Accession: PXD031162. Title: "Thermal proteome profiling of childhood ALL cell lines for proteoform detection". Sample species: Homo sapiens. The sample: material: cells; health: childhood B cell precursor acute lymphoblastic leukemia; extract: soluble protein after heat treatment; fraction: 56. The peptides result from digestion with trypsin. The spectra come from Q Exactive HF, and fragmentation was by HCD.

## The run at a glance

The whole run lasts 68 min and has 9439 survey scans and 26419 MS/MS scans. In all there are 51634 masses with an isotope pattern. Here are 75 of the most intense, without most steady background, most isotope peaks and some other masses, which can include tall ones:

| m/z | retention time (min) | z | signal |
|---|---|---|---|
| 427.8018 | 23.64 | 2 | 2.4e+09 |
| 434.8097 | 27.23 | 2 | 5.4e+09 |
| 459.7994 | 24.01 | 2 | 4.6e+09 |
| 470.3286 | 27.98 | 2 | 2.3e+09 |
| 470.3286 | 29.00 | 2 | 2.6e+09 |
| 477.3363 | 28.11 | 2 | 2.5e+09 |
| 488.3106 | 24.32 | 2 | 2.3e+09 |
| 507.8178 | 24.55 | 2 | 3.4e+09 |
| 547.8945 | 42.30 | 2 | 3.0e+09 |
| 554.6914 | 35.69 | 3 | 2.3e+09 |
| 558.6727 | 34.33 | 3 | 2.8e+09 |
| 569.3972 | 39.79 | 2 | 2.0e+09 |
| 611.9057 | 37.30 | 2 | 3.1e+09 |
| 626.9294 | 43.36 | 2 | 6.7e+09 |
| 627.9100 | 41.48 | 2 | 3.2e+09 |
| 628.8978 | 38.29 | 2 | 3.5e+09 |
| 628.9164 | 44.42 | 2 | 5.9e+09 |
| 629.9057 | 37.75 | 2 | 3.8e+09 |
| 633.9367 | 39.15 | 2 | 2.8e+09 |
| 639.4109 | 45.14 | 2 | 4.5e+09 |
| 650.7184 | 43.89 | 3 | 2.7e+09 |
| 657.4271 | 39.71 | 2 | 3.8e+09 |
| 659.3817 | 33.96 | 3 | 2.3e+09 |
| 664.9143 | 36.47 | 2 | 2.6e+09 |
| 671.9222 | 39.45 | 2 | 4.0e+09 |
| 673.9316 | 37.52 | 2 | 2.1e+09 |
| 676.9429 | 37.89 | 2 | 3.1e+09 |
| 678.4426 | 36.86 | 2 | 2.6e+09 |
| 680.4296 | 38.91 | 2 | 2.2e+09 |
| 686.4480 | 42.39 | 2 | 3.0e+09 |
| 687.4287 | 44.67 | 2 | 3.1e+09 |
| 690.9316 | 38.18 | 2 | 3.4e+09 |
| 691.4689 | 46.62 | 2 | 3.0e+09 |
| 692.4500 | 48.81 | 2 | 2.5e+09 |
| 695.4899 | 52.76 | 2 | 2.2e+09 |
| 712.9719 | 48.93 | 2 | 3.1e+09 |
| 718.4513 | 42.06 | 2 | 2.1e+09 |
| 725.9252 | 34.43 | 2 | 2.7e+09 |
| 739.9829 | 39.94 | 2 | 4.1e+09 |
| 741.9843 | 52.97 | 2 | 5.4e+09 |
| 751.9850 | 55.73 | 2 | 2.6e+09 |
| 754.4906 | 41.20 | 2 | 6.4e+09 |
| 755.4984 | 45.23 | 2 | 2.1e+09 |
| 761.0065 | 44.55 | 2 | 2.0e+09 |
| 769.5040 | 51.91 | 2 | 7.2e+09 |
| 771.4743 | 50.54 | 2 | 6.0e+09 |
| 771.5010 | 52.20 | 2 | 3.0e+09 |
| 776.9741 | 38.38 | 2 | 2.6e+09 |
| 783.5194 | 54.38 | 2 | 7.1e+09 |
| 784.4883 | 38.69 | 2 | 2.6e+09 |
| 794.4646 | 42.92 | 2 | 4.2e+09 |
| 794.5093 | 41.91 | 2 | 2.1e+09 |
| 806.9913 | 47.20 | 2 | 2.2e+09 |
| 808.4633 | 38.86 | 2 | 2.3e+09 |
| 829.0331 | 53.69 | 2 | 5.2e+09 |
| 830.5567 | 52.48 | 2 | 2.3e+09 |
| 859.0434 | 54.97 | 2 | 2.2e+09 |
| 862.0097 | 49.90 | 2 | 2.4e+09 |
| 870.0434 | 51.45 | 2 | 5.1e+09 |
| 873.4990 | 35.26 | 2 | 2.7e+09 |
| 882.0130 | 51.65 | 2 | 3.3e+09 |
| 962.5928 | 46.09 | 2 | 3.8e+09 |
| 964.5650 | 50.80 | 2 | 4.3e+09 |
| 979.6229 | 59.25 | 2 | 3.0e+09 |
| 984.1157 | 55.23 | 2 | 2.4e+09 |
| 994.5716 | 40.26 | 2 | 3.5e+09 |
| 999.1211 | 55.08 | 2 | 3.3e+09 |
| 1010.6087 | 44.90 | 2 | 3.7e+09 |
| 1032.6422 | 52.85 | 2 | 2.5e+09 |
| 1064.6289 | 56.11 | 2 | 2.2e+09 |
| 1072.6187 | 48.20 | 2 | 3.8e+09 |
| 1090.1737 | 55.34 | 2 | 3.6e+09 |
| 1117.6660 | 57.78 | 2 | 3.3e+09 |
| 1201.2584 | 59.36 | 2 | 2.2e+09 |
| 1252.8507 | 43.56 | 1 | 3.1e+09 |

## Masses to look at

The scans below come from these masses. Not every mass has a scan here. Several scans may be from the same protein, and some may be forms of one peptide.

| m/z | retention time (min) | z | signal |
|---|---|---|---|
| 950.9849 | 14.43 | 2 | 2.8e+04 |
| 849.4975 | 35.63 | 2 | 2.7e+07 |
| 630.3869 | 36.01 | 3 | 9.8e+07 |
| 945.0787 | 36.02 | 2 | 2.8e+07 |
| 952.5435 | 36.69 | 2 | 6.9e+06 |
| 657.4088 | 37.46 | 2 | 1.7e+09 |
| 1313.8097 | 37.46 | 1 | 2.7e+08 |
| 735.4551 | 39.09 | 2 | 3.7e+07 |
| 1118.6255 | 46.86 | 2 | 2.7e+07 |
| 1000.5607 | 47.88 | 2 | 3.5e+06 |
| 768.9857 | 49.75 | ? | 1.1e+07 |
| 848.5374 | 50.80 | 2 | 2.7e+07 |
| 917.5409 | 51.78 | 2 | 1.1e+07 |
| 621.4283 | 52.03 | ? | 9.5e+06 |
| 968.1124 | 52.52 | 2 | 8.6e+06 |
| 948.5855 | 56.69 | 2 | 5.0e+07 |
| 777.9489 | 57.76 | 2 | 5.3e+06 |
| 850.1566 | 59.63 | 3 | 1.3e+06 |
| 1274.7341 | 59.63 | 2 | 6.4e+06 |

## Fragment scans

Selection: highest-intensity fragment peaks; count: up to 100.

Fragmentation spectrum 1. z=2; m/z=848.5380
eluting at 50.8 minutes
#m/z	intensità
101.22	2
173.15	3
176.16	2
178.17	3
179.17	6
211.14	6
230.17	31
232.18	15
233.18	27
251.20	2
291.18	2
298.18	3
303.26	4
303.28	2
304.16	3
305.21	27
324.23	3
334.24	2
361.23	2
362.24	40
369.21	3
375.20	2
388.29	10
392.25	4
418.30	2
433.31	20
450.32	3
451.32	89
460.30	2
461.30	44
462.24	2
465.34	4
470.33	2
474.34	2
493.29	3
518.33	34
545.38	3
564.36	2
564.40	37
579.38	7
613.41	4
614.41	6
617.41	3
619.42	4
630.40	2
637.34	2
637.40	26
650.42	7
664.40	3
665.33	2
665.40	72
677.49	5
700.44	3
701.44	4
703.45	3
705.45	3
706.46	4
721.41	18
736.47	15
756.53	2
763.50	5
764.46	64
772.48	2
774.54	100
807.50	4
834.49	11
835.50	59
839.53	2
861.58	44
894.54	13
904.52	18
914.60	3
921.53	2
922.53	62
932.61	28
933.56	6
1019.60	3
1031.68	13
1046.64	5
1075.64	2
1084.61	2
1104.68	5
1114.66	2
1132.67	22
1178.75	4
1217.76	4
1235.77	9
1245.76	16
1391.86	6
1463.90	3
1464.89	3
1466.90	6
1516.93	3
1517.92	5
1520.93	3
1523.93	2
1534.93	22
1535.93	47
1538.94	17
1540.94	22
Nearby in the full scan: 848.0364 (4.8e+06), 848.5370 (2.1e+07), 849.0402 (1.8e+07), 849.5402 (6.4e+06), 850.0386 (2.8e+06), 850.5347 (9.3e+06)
Rank 1: [TMTpro]-GVGFVASPLLK[TMTpro] (99%)
From: Arylsulfatase B (ARSB, P15848)
Ion assignments:
451.32,y1
564.40,y2
677.49,y3
774.54,y4
861.58,y5
932.61,y6
1031.68,y7
1178.75,y8
1235.77,y9
362.24,b1
461.30,b2
518.33,b3
665.40,b4
764.46,b5
835.50,b6
922.53,b7
1132.67,b9
1245.76,b10
756.53,y4-18
914.60,y6-18
1217.76,y9-18
904.52,b7-18
1114.66,b9-18
334.24,a1
433.31,a2
637.40,a4
736.47,a5
807.50,a6
894.54,a7
1104.68,a9
839.53,precursor-18^2
211.14,int PL
298.18,int SPL
304.16,int VGF
324.23,int PLL
369.21,int ASPL
375.20,int GFVA
305.21,cleaved tag

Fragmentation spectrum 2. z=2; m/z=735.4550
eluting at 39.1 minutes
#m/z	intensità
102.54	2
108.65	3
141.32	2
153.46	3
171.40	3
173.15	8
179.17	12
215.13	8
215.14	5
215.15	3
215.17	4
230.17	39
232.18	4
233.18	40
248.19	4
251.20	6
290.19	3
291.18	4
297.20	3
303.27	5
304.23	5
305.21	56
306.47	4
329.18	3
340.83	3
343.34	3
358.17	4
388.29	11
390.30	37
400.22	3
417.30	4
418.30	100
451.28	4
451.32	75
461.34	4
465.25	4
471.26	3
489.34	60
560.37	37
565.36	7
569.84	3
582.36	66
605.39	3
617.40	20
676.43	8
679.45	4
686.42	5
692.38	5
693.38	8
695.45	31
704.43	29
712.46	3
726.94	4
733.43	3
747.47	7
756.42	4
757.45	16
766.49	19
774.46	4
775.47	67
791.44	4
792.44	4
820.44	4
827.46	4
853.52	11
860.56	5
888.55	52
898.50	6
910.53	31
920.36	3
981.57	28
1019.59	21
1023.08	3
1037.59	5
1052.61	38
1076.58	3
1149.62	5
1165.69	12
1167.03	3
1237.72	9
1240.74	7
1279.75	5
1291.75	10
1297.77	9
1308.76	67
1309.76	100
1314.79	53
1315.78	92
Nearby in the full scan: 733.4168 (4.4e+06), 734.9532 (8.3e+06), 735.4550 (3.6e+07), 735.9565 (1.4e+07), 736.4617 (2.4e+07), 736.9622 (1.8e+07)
Rank 1: [TMTpro]-LAAGSAIMK[TMTpro] (99%)
From: Sister chromatid cohesion protein PDS5 homolog A (PDS5A, Q29RF7)
Ion assignments:
451.32,y1
582.36,y2
695.45,y3
766.49,y4
853.52,y5
910.53,y6
981.57,y7
1052.61,y8
418.30,b1
489.34,b2
560.37,b3
617.40,b4
704.43,b5
775.47,b6
888.55,b7
1019.59,b8
686.42,b5-18
757.45,b6-18
390.30,a1
461.34,a2
676.43,a5
747.47,a6
860.56,a7
726.94,precursor-17^2
329.18,int GSAI
305.21,cleaved tag

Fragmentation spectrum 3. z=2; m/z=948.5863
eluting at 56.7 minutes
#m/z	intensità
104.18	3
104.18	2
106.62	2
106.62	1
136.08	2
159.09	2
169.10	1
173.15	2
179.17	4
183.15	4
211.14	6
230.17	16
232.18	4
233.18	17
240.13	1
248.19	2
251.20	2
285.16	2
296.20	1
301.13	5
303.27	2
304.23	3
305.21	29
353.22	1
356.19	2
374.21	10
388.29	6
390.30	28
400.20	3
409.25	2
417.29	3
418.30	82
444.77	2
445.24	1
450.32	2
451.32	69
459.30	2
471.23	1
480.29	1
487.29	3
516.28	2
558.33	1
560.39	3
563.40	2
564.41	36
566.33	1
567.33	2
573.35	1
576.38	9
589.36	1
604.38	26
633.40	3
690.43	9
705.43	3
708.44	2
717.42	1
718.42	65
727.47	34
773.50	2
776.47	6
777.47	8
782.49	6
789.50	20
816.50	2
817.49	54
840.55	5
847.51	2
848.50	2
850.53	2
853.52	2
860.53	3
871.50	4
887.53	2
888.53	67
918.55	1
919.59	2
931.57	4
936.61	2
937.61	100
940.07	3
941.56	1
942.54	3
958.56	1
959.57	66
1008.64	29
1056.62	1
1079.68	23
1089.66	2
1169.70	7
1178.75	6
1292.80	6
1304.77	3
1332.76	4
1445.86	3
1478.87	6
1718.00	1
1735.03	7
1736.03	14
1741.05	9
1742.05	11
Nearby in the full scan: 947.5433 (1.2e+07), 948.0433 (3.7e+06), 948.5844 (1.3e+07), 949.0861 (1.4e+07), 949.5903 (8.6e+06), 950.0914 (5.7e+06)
Rank 1: [TMTpro]-LWNVAAPLYLK[TMTpro] (99%)
From: Integrator complex subunit 4 (INTS4, Q96HW7)
Ion assignments:
451.32,y1
564.41,y2
727.47,y3
840.55,y4
937.61,y5
1008.64,y6
1079.68,y7
1178.75,y8
1292.80,y9
1478.87,y10
418.30,b1
604.38,b2
718.42,b3
817.49,b4
888.53,b5
959.57,b6
1056.62,b7
1169.70,b8
1332.76,b9
1445.86,b10
871.50,b5-17
941.56,b6-18
942.54,b6-17
390.30,a1
576.38,a2
690.43,a3
789.50,a4
860.53,a5
931.57,a6
1304.77,a9
940.07,precursor-17^2
169.10,int AP
183.15,int PL-28
211.14,int PL
240.13,int AAP
285.16,int NVA
301.13,int WN
353.22,int AAPL
356.19,int NVAA
374.21,int PLY
400.20,int WNV
445.24,int APLY
471.23,int WNVA
487.29,int PLYL
136.08,imm. Y
159.09,imm. W
305.21,cleaved tag

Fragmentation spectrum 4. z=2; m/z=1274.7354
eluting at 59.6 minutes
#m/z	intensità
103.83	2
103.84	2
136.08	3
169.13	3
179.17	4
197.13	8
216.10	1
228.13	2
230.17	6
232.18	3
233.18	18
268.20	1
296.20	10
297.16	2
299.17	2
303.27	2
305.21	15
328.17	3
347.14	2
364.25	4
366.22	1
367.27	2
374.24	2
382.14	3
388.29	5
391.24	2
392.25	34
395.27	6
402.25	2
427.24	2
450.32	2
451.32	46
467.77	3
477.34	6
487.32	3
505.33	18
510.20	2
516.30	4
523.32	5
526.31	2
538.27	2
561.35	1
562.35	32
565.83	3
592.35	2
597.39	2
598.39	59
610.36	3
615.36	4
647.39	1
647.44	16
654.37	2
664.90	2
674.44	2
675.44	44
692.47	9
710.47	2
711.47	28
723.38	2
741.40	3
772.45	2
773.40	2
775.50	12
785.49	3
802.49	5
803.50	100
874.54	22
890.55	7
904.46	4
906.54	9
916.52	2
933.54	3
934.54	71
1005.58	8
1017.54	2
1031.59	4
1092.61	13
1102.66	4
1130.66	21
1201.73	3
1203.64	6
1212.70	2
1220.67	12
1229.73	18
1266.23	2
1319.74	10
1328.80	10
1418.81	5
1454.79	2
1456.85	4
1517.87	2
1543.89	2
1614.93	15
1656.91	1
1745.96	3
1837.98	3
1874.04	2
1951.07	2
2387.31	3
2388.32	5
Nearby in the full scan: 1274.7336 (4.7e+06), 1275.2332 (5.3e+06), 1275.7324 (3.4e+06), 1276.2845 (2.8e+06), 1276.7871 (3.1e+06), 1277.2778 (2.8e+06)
Rank 1: [TMTpro]-SLGLQMPVVVQSMYIFK[TMTpro] (99%)
From: Phytanoyl-CoA dioxygenase domain-containing protein 1 (PHYHD1, Q5SRE7)
Ion assignments:
451.32,y1
598.39,y2
711.47,y3
874.54,y4
1005.58,y5
1092.61,y6
1220.67,y7
1319.74,y8
1418.81,y9
1517.87,y10
1614.93,y11
1745.96,y12
1874.04,y13
392.25,b1
505.33,b2
562.35,b3
675.44,b4
803.50,b5
934.54,b6
1031.59,b7
1130.66,b8
1229.73,b9
1328.80,b10
1456.85,b11
1543.89,b12
1837.98,b14
1951.07,b15
1203.64,y7-17
487.32,b2-18
785.49,b5-18
916.52,b6-18
1212.70,b9-17
1656.91,b13-18
364.25,a1
477.34,a2
647.44,a4
775.50,a5
906.54,a6
1102.66,a8
1201.73,a9
1266.23,precursor-17^2
169.13,int PV-28
197.13,int PV
216.10,int QS
228.13,int VQ
296.20,int PVV
299.17,int GLQ
328.17,int MPV
347.14,int QSM
382.14,int SMY
395.27,int PVVV
427.24,int MPVV
510.20,int QSMY
523.32,int PVVVQ
610.36,int PVVVQS
136.08,imm. Y
305.21,cleaved tag

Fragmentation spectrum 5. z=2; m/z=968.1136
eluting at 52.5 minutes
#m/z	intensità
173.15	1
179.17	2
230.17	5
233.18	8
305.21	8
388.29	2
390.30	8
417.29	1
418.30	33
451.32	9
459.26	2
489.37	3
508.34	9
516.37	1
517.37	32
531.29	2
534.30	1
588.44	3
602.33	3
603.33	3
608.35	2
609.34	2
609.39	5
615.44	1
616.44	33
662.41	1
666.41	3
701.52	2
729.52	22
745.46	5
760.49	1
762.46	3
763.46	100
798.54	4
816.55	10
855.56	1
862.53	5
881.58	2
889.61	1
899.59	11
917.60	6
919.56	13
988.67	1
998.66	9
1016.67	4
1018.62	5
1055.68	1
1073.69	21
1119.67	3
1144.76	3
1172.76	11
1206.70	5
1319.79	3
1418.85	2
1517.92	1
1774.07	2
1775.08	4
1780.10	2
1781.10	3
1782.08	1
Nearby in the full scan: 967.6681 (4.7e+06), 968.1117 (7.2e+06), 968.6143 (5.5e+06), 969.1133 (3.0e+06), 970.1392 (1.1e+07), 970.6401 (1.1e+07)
Rank 1: [TMTpro]-LVVLSTVGVPGTGK[TMTpro] (99%)
From: Up-regulator of cell proliferation (URGCP, Q8TCY9)
Ion assignments:
451.32,y1
508.34,y2
609.39,y3
666.41,y4
763.46,y5
862.53,y6
919.56,y7
1018.62,y8
1119.67,y9
1206.70,y10
1319.79,y11
1418.85,y12
1517.92,y13
418.30,b1
517.37,b2
616.44,b3
729.52,b4
816.55,b5
917.60,b6
1016.67,b7
1073.69,b8
1172.76,b9
745.46,y5-18
798.54,b5-18
899.59,b6-18
998.66,b7-18
1055.68,b8-18
390.30,a1
489.37,a2
588.44,a3
701.52,a4
889.61,a6
988.67,a7
1144.76,a9
305.21,cleaved tag

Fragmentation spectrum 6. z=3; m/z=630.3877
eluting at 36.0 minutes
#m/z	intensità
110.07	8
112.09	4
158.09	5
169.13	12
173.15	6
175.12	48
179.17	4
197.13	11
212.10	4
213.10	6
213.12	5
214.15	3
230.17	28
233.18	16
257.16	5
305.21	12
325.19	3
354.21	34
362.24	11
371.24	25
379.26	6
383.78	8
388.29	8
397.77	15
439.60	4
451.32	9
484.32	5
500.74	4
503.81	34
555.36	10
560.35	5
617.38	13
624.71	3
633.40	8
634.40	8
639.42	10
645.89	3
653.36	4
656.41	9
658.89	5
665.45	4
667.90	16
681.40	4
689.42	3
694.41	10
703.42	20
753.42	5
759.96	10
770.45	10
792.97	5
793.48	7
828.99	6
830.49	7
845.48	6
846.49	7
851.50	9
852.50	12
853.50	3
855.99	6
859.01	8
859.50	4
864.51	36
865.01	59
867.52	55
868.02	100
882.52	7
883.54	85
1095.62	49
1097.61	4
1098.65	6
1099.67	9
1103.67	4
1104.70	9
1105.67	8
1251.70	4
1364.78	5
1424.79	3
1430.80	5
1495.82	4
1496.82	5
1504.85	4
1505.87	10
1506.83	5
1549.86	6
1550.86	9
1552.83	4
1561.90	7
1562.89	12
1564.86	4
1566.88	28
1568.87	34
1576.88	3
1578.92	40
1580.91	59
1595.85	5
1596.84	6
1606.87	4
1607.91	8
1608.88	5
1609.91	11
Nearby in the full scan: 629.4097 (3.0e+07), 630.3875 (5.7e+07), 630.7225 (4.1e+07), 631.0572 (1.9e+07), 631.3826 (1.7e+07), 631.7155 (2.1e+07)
Rank 1: [TMTpro]-GK[TMTpro]PDLNTALPVR (99%)
From: Methyl-CpG-binding domain protein 3 (MBD3, O95983)
Ion assignments:
175.12,y1
371.24,y3
484.32,y4
555.36,y5
656.41,y6
770.45,y7
883.54,y8
1095.62,y10
362.24,b1
397.77,b2^2
503.81,b4^2
560.35,b5^2
617.38,b6^2
667.90,b7^2
703.42,b8^2
759.96,b9^2
158.09,y1-17
257.16,y2-17
354.21,y3-17
753.42,y7-17
658.89,b7-18^2
694.41,b8-18^2
624.71,precursor-17^3
112.09,imm. R-17
305.21,cleaved tag

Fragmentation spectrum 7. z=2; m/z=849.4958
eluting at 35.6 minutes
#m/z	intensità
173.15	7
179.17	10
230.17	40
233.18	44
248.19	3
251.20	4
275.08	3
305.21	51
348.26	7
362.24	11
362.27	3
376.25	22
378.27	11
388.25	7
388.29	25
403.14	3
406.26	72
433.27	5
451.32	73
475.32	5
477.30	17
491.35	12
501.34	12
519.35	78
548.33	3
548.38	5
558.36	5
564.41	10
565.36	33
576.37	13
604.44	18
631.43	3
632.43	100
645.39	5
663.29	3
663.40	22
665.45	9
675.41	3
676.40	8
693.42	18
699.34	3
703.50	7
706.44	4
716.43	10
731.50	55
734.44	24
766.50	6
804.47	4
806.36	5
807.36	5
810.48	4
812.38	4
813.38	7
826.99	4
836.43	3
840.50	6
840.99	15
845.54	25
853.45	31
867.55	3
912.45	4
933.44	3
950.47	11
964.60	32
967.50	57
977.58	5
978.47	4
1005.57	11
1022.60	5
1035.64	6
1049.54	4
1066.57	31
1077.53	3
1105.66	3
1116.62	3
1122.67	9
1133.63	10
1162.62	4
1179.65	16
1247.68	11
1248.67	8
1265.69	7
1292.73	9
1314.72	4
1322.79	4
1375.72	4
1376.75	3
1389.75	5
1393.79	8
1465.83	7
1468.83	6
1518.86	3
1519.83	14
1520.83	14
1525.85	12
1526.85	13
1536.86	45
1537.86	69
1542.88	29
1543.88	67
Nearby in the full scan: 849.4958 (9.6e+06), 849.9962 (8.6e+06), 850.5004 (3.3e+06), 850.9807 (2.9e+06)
Rank 1: [TMTpro]-TLLVNC[Carbamidomethyl]QNK[TMTpro] (99%)
From: TBC1 domain family member 15 (TBC1D15, Q8TC07)
Ion assignments:
451.32,y1
565.36,y2
693.42,y3
853.45,y4
967.50,y5
1066.57,y6
1179.65,y7
1292.73,y8
406.26,b1
519.35,b2
632.43,b3
731.50,b4
845.54,b5
1005.57,b6
1133.63,b7
1247.68,b8
675.41,y3-18
676.40,y3-17
836.43,y4-17
950.47,y5-17
1049.54,y6-17
1162.62,y7-17
501.34,b2-18
378.27,a1
491.35,a2
604.44,a3
703.50,a4
977.58,a6
840.99,precursor-17^2
275.08,int NC[Carbamidomethyl]
403.14,int NC[Carbamidomethyl]Q
305.21,cleaved tag

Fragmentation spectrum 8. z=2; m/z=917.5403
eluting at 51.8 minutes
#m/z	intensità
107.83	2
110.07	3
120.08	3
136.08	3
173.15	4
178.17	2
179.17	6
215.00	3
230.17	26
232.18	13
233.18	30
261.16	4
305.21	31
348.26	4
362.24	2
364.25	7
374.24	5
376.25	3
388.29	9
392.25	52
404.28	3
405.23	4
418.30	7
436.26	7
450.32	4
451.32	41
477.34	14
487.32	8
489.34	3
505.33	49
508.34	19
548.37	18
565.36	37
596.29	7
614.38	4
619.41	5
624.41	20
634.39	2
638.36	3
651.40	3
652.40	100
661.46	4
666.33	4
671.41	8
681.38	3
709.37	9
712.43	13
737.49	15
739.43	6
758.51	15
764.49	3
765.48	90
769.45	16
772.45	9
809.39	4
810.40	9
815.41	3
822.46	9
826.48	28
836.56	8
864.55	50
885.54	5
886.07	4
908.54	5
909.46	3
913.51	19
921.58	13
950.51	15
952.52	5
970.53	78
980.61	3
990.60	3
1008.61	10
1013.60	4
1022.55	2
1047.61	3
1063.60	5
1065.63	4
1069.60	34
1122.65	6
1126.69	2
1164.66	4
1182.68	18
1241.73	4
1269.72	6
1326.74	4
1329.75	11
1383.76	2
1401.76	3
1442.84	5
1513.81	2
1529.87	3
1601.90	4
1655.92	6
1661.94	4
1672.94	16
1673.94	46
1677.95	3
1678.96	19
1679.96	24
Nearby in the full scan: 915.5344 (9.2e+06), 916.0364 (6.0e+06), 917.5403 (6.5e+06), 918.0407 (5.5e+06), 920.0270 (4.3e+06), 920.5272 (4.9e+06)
Rank 1: [TMTpro]-SLFLVGSGGFGGK[TMTpro] (99%)
From: Peroxisomal multifunctional enzyme type 2 (HSD17B4, P51659)
Ion assignments:
451.32,y1
508.34,y2
565.36,y3
712.43,y4
769.45,y5
826.48,y6
913.51,y7
970.53,y8
1069.60,y9
1182.68,y10
1329.75,y11
1442.84,y12
392.25,b1
505.33,b2
652.40,b3
765.48,b4
864.55,b5
921.58,b6
1008.61,b7
1065.63,b8
1122.65,b9
1269.72,b10
1326.74,b11
1383.76,b12
405.23,y6-17^2
952.52,y8-18
487.32,b2-18
634.39,b3-18
990.60,b7-18
1047.61,b8-18
364.25,a1
477.34,a2
624.41,a3
737.49,a4
836.56,a5
980.61,a7
1241.73,a10
908.54,precursor-18^2
261.16,int LF
120.08,imm. F
305.21,cleaved tag

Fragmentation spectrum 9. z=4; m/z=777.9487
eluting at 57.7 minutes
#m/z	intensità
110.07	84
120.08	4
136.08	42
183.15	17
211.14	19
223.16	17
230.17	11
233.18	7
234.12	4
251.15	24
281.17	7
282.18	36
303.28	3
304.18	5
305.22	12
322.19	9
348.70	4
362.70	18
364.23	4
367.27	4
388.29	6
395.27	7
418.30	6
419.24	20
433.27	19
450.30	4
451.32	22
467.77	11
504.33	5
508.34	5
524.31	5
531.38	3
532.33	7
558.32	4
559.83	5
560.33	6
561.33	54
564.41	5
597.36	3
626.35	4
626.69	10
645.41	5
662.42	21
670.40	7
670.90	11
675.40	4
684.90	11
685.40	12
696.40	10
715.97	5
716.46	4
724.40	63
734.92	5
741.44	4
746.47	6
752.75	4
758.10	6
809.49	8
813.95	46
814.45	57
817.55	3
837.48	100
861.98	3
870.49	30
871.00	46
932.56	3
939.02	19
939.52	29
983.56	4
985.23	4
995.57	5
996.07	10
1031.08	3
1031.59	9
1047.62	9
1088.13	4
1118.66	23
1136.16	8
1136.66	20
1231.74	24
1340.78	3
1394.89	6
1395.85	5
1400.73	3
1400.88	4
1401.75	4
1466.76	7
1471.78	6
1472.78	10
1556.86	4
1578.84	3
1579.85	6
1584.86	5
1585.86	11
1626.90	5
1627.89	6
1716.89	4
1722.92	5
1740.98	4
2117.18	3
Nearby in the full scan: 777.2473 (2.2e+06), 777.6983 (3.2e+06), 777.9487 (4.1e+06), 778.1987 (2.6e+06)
Rank 1: [TMTpro]-QQYLPLALHLASEFFLRNPNK[TMTpro] with an M+1 precursor (99%)
From: Sister chromatid cohesion protein PDS5 homolog A (PDS5A, Q29RF7)
Ion assignments:
451.32,y1
662.42,y3
932.56,y5
670.40,y8^2
734.92,y9^2
1626.90,y11
813.95,y11^2
870.49,y12^2
939.02,y13^2
626.35,y13^3
995.57,y14^2
1031.08,y15^2
1136.16,y17^2
433.27,b1
561.33,b2
724.40,b3
837.48,b4
1047.62,b6
1118.66,b7
1231.74,b8
684.90,b9^2
741.44,b10^2
861.98,y12-17^2
696.40,a3
809.49,a4
183.15,int LP-28
211.14,int LP
223.16,int LH-28
251.15,int LH
282.18,int PLA
322.19,int ALH
364.23,int LHL
395.27,int LPLA
532.33,int PLALH
645.41,int PLALHL
110.07,imm. H
120.08,imm. F
136.08,imm. Y
305.22,cleaved tag
626.69,y13^3+i
670.90,y8^2+i
685.40,b9^2+i
814.45,y11^2+i
871.00,y12^2+i
939.52,y13^2+i
996.07,y14^2+i
1031.59,y15^2+i
1136.66,y17^2+i
1627.89,y11+i

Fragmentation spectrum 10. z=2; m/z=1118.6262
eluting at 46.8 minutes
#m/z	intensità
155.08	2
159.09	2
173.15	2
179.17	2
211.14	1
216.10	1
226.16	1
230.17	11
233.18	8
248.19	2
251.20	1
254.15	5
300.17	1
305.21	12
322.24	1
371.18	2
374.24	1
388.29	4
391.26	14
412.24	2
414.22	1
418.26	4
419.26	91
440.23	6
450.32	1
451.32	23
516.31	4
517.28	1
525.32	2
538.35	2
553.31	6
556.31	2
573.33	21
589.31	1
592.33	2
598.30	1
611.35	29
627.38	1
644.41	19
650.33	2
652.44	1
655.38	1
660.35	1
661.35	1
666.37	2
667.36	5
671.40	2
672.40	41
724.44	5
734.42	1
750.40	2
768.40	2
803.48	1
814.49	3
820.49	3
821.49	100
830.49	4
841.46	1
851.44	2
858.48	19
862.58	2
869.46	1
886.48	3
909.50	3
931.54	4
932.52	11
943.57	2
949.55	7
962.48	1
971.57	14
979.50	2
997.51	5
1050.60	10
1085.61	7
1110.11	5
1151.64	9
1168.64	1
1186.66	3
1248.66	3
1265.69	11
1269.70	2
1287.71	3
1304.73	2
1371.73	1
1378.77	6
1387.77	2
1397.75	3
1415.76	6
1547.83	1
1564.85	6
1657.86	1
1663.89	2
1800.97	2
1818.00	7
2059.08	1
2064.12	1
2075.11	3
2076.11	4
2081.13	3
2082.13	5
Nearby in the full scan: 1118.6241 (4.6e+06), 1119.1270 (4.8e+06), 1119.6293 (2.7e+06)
Rank 1: [TMTpro]-NPGVWLNTTQPLC[Carbamidomethyl]K[TMTpro] (99%)
From: Methyl-CpG-binding domain protein 3 (MBD3, O95983)
Ion assignments:
451.32,y1
611.35,y2
724.44,y3
821.49,y4
949.55,y5
1050.60,y6
1151.64,y7
1265.69,y8
1378.77,y9
1564.85,y10
1818.00,y13
909.50,y13^2
419.26,b1
516.31,b2
573.33,b3
672.40,b4
858.48,b5
971.57,b6
1085.61,b7
1186.66,b8
1287.71,b9
1415.76,b10
803.48,y4-18
932.52,y5-17
1248.66,y8-17
1547.83,y10-17
1800.97,y13-17
556.31,b3-17
655.38,b4-17
841.46,b5-17
1168.64,b8-18
1269.70,b9-18
1397.75,b10-18
391.26,a1
644.41,a4
830.49,a5
943.57,a6
1387.77,a10
1110.11,precursor-17^2
155.08,int PG
211.14,int PL
216.10,int NT
254.15,int PGV
300.17,int WL
371.18,int PLC[Carbamidomethyl]
414.22,int WLN
440.23,int PGVW
553.31,int PGVWL
667.36,int PGVWLN
159.09,imm. W
305.21,cleaved tag

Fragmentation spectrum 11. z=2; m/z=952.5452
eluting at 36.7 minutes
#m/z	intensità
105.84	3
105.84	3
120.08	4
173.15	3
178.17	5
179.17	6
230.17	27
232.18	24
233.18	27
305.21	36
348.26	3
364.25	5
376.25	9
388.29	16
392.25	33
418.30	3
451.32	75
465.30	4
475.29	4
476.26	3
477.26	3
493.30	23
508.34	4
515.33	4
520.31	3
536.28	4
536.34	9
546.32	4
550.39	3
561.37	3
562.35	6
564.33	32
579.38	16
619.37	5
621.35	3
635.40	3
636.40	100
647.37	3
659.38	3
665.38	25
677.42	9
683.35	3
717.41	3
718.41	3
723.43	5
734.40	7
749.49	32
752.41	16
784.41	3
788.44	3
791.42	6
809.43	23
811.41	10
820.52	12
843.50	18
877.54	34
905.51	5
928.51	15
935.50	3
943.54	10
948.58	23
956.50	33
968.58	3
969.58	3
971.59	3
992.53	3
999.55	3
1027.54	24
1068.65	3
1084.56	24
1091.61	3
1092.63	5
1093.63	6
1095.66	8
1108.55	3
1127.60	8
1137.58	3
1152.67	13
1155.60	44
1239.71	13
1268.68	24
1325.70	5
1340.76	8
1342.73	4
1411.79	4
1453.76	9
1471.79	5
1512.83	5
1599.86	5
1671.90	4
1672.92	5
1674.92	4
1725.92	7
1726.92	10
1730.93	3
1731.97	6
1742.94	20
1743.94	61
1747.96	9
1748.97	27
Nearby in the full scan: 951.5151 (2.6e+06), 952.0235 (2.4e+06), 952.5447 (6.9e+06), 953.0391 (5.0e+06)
Rank 1: [TMTpro]-STATSGFAGAIGQK[TMTpro] (99%)
From: Peroxisomal multifunctional enzyme type 2 (HSD17B4, P51659)
Ion assignments:
451.32,y1
579.38,y2
636.40,y3
749.49,y4
820.52,y5
877.54,y6
948.58,y7
1095.66,y8
1152.67,y9
1239.71,y10
1340.76,y11
1411.79,y12
1512.83,y13
392.25,b1
493.30,b2
564.33,b3
665.38,b4
752.41,b5
809.43,b6
956.50,b7
1027.54,b8
1084.56,b9
1155.60,b10
1268.68,b11
1325.70,b12
1453.76,b13
561.37,y2-18
562.35,y2-17
619.37,y3-17
475.29,b2-18
546.32,b3-18
647.37,b4-18
734.40,b5-18
791.42,b6-18
1137.58,b10-18
364.25,a1
465.30,a2
536.34,a3
928.51,a7
999.55,a8
1127.60,a10
943.54,precursor-18^2
120.08,imm. F
305.21,cleaved tag

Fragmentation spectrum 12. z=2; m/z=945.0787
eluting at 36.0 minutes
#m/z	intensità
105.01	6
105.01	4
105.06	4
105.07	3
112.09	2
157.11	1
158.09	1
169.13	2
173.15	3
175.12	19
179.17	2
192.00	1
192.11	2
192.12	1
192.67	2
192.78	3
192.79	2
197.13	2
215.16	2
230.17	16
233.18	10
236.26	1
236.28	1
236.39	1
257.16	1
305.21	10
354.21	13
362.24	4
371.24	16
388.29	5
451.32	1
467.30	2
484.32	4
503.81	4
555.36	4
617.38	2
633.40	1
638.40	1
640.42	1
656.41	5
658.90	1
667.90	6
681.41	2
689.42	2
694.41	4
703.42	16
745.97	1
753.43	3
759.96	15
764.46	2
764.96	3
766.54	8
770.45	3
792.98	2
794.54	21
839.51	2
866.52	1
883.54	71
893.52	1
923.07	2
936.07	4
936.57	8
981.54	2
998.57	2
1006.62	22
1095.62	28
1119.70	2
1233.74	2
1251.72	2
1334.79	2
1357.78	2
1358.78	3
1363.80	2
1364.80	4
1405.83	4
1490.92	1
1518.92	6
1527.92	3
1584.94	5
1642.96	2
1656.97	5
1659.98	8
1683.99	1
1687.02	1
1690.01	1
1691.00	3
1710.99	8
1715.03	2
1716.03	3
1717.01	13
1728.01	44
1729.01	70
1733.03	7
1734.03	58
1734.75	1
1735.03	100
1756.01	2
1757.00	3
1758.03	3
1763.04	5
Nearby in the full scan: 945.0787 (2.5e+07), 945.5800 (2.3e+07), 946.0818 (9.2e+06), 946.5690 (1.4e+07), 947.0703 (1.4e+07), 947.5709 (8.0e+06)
The same neutral mass as scan 6, in a different charge state and at about the same time. Recurring here: scan 6's y1, y3, y4, y5, y6, y7, y8 and y10.
Rank 1: [TMTpro]-GK[TMTpro]PDLNTALPVR (99%)
From: Methyl-CpG-binding domain protein 3 (MBD3, O95983)
Ion assignments:
175.12,y1
371.24,y3
484.32,y4
555.36,y5
656.41,y6
770.45,y7
883.54,y8
998.57,y9
1095.62,y10
1527.92,y11
764.46,y11^2
362.24,b1
794.54,b2
1006.62,b4
1119.70,b5
1233.74,b6
617.38,b6^2
1334.79,b7
667.90,b7^2
1405.83,b8
703.42,b8^2
1518.92,b9
759.96,b9^2
1715.03,b11
157.11,y1-18
158.09,y1-17
257.16,y2-17
354.21,y3-17
467.30,y4-17
638.40,y6-18
753.43,y7-17
981.54,y9-17
658.90,b7-18^2
694.41,b8-18^2
766.54,a2
1490.92,a9
936.07,precursor-18^2
936.57,precursor-17^2
112.09,imm. R-17
305.21,cleaved tag
764.96,y11^2+i
1716.03,b11+i

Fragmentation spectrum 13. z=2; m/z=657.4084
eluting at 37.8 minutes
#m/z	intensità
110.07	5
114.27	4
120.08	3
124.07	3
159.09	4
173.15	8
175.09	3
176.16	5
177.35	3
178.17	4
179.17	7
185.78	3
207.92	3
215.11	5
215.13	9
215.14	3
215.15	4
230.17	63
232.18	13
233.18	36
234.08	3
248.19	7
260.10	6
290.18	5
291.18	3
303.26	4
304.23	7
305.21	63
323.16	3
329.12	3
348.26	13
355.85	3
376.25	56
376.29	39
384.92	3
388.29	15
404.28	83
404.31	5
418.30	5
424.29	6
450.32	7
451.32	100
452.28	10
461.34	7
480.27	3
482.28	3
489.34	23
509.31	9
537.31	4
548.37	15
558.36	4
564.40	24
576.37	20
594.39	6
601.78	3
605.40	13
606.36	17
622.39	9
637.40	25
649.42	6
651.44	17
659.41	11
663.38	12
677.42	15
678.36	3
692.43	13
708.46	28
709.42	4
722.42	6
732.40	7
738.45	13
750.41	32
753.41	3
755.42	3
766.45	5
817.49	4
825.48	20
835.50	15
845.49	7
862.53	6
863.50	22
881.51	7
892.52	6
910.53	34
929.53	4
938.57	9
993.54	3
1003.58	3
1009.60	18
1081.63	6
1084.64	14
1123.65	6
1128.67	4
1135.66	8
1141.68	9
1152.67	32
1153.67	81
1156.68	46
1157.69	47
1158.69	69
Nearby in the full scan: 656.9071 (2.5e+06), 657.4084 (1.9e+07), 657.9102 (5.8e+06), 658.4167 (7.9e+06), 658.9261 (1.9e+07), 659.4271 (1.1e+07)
Rank 1: [TMTpro]-FGLSGPK[TMTpro] (95%)
From: Periaxin (PRX, Q9BXM0)
Ion assignments:
451.32,y1
548.37,y2
605.40,y3
692.43,y4
862.53,y6
452.28,b1
509.31,b2
622.39,b3
709.42,b4
766.45,b5
863.50,b6
845.49,b6-18
424.29,a1
594.39,a3
738.45,a5
835.50,a6
120.08,imm. F
305.21,cleaved tag

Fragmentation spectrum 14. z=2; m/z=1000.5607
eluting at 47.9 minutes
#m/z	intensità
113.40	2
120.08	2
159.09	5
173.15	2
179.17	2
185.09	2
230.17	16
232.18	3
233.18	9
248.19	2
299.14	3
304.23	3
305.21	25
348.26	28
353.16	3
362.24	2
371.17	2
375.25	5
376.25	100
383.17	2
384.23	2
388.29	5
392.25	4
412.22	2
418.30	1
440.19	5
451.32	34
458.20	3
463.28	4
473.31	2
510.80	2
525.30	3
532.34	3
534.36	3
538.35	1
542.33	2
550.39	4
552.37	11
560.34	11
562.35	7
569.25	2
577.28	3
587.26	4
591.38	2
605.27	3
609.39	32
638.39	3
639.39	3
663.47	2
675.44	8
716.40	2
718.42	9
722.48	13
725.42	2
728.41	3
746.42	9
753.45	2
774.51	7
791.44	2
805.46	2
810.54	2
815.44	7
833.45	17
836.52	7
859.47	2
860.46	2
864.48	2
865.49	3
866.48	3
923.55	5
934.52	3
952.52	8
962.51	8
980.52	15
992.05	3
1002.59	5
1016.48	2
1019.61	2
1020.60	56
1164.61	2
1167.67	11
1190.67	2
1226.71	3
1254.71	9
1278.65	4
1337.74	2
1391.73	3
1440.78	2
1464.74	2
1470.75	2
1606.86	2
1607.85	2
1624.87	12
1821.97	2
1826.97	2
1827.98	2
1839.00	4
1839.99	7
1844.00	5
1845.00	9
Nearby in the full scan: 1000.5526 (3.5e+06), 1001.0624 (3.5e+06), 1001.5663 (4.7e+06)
Rank 1: [TMTpro]-APSWSFPSNLGTK[TMTpro] (99%)
From: Diphthine methyltransferase (DPH7, Q9BTV6)
Ion assignments:
451.32,y1
552.37,y2
609.39,y3
722.48,y4
836.52,y5
923.55,y6
1020.60,y7
510.80,y7^2
1167.67,y8
1254.71,y9
1440.78,y10
1624.87,y12
376.25,b1
473.31,b2
560.34,b3
746.42,b4
833.45,b5
980.52,b6
1164.61,b8
1278.65,b9
1391.73,b10
534.36,y2-18
591.38,y3-18
1002.59,y7-18
1606.86,y12-18
1607.85,y12-17
542.33,b3-18
728.41,b4-18
815.44,b5-18
962.51,b6-18
348.26,a1
532.34,a3
718.42,a4
805.46,a5
952.52,a6
992.05,precursor-17^2
185.09,int PS
299.14,int PSN
353.16,int PSW-18
371.17,int PSW
412.22,int PSNL
458.20,int PSWS
605.27,int PSWSF
120.08,imm. F
159.09,imm. W
305.21,cleaved tag

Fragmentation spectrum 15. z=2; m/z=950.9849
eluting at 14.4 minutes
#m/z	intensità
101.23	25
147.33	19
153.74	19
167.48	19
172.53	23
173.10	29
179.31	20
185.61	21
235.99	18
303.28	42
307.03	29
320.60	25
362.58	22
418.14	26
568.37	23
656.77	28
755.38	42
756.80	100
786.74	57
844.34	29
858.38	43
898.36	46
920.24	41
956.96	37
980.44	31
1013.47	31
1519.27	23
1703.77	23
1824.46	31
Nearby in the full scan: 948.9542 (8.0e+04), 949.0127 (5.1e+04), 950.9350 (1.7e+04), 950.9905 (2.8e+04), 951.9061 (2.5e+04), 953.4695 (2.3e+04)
Rank 1: no reliable match

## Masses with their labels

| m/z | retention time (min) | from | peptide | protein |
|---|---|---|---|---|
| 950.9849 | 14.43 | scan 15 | unlabelled | - |
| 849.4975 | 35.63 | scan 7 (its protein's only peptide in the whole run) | [TMTpro]-TLLVNC[Carbamidomethyl]QNK[TMTpro] | TBC1D15 (rests on one peptide) |
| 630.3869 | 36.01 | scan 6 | [TMTpro]-GK[TMTpro]PDLNTALPVR | MBD3 |
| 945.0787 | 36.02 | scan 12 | [TMTpro]-GK[TMTpro]PDLNTALPVR | MBD3 |
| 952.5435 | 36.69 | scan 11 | [TMTpro]-STATSGFAGAIGQK[TMTpro] | HSD17B4 |
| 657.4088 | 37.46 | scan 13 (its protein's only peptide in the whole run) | [TMTpro]-FGLSGPK[TMTpro] | PRX (rests on one peptide) |
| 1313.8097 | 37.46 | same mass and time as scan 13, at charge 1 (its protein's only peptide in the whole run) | [TMTpro]-FGLSGPK[TMTpro] | PRX (rests on one peptide) |
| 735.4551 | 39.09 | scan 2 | [TMTpro]-LAAGSAIMK[TMTpro] | PDS5A |
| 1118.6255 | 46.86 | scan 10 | [TMTpro]-NPGVWLNTTQPLC[Carbamidomethyl]K[TMTpro] | MBD3 |
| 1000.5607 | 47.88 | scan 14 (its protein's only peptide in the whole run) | [TMTpro]-APSWSFPSNLGTK[TMTpro] | DPH7 (rests on one peptide) |
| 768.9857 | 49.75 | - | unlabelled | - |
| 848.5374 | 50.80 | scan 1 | [TMTpro]-GVGFVASPLLK[TMTpro] | ARSB |
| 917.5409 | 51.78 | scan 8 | [TMTpro]-SLFLVGSGGFGGK[TMTpro] | HSD17B4 |
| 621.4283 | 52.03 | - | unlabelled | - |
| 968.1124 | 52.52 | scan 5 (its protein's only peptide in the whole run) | [TMTpro]-LVVLSTVGVPGTGK[TMTpro] | URGCP (rests on one peptide) |
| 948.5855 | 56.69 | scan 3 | [TMTpro]-LWNVAAPLYLK[TMTpro] | INTS4 |
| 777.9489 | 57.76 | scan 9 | [TMTpro]-QQYLPLALHLASEFFLRNPNK[TMTpro] with an M+1 precursor | PDS5A |
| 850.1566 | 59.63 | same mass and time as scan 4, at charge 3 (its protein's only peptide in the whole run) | [TMTpro]-SLGLQMPVVVQSMYIFK[TMTpro] | PHYHD1 (rests on one peptide) |
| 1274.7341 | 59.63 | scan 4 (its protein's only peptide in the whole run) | [TMTpro]-SLGLQMPVVVQSMYIFK[TMTpro] | PHYHD1 (rests on one peptide) |

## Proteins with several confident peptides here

- Scans 2 and 9: 2 peptides of Sister chromatid cohesion protein PDS5 homolog A (PDS5A, Q29RF7). These scans cover residues 64-84 and 890-898 of its 1337 residues.
- Scans 6, 10 and 12: 2 peptides of Methyl-CpG-binding domain protein 3 (MBD3, O95983). These scans cover residues 91-102 and 203-216 of its 291 residues.
- Scans 8 and 11: 2 peptides of Peroxisomal multifunctional enzyme type 2 (HSD17B4, P51659). These scans cover residues 318-331 and 460-472 of its 736 residues.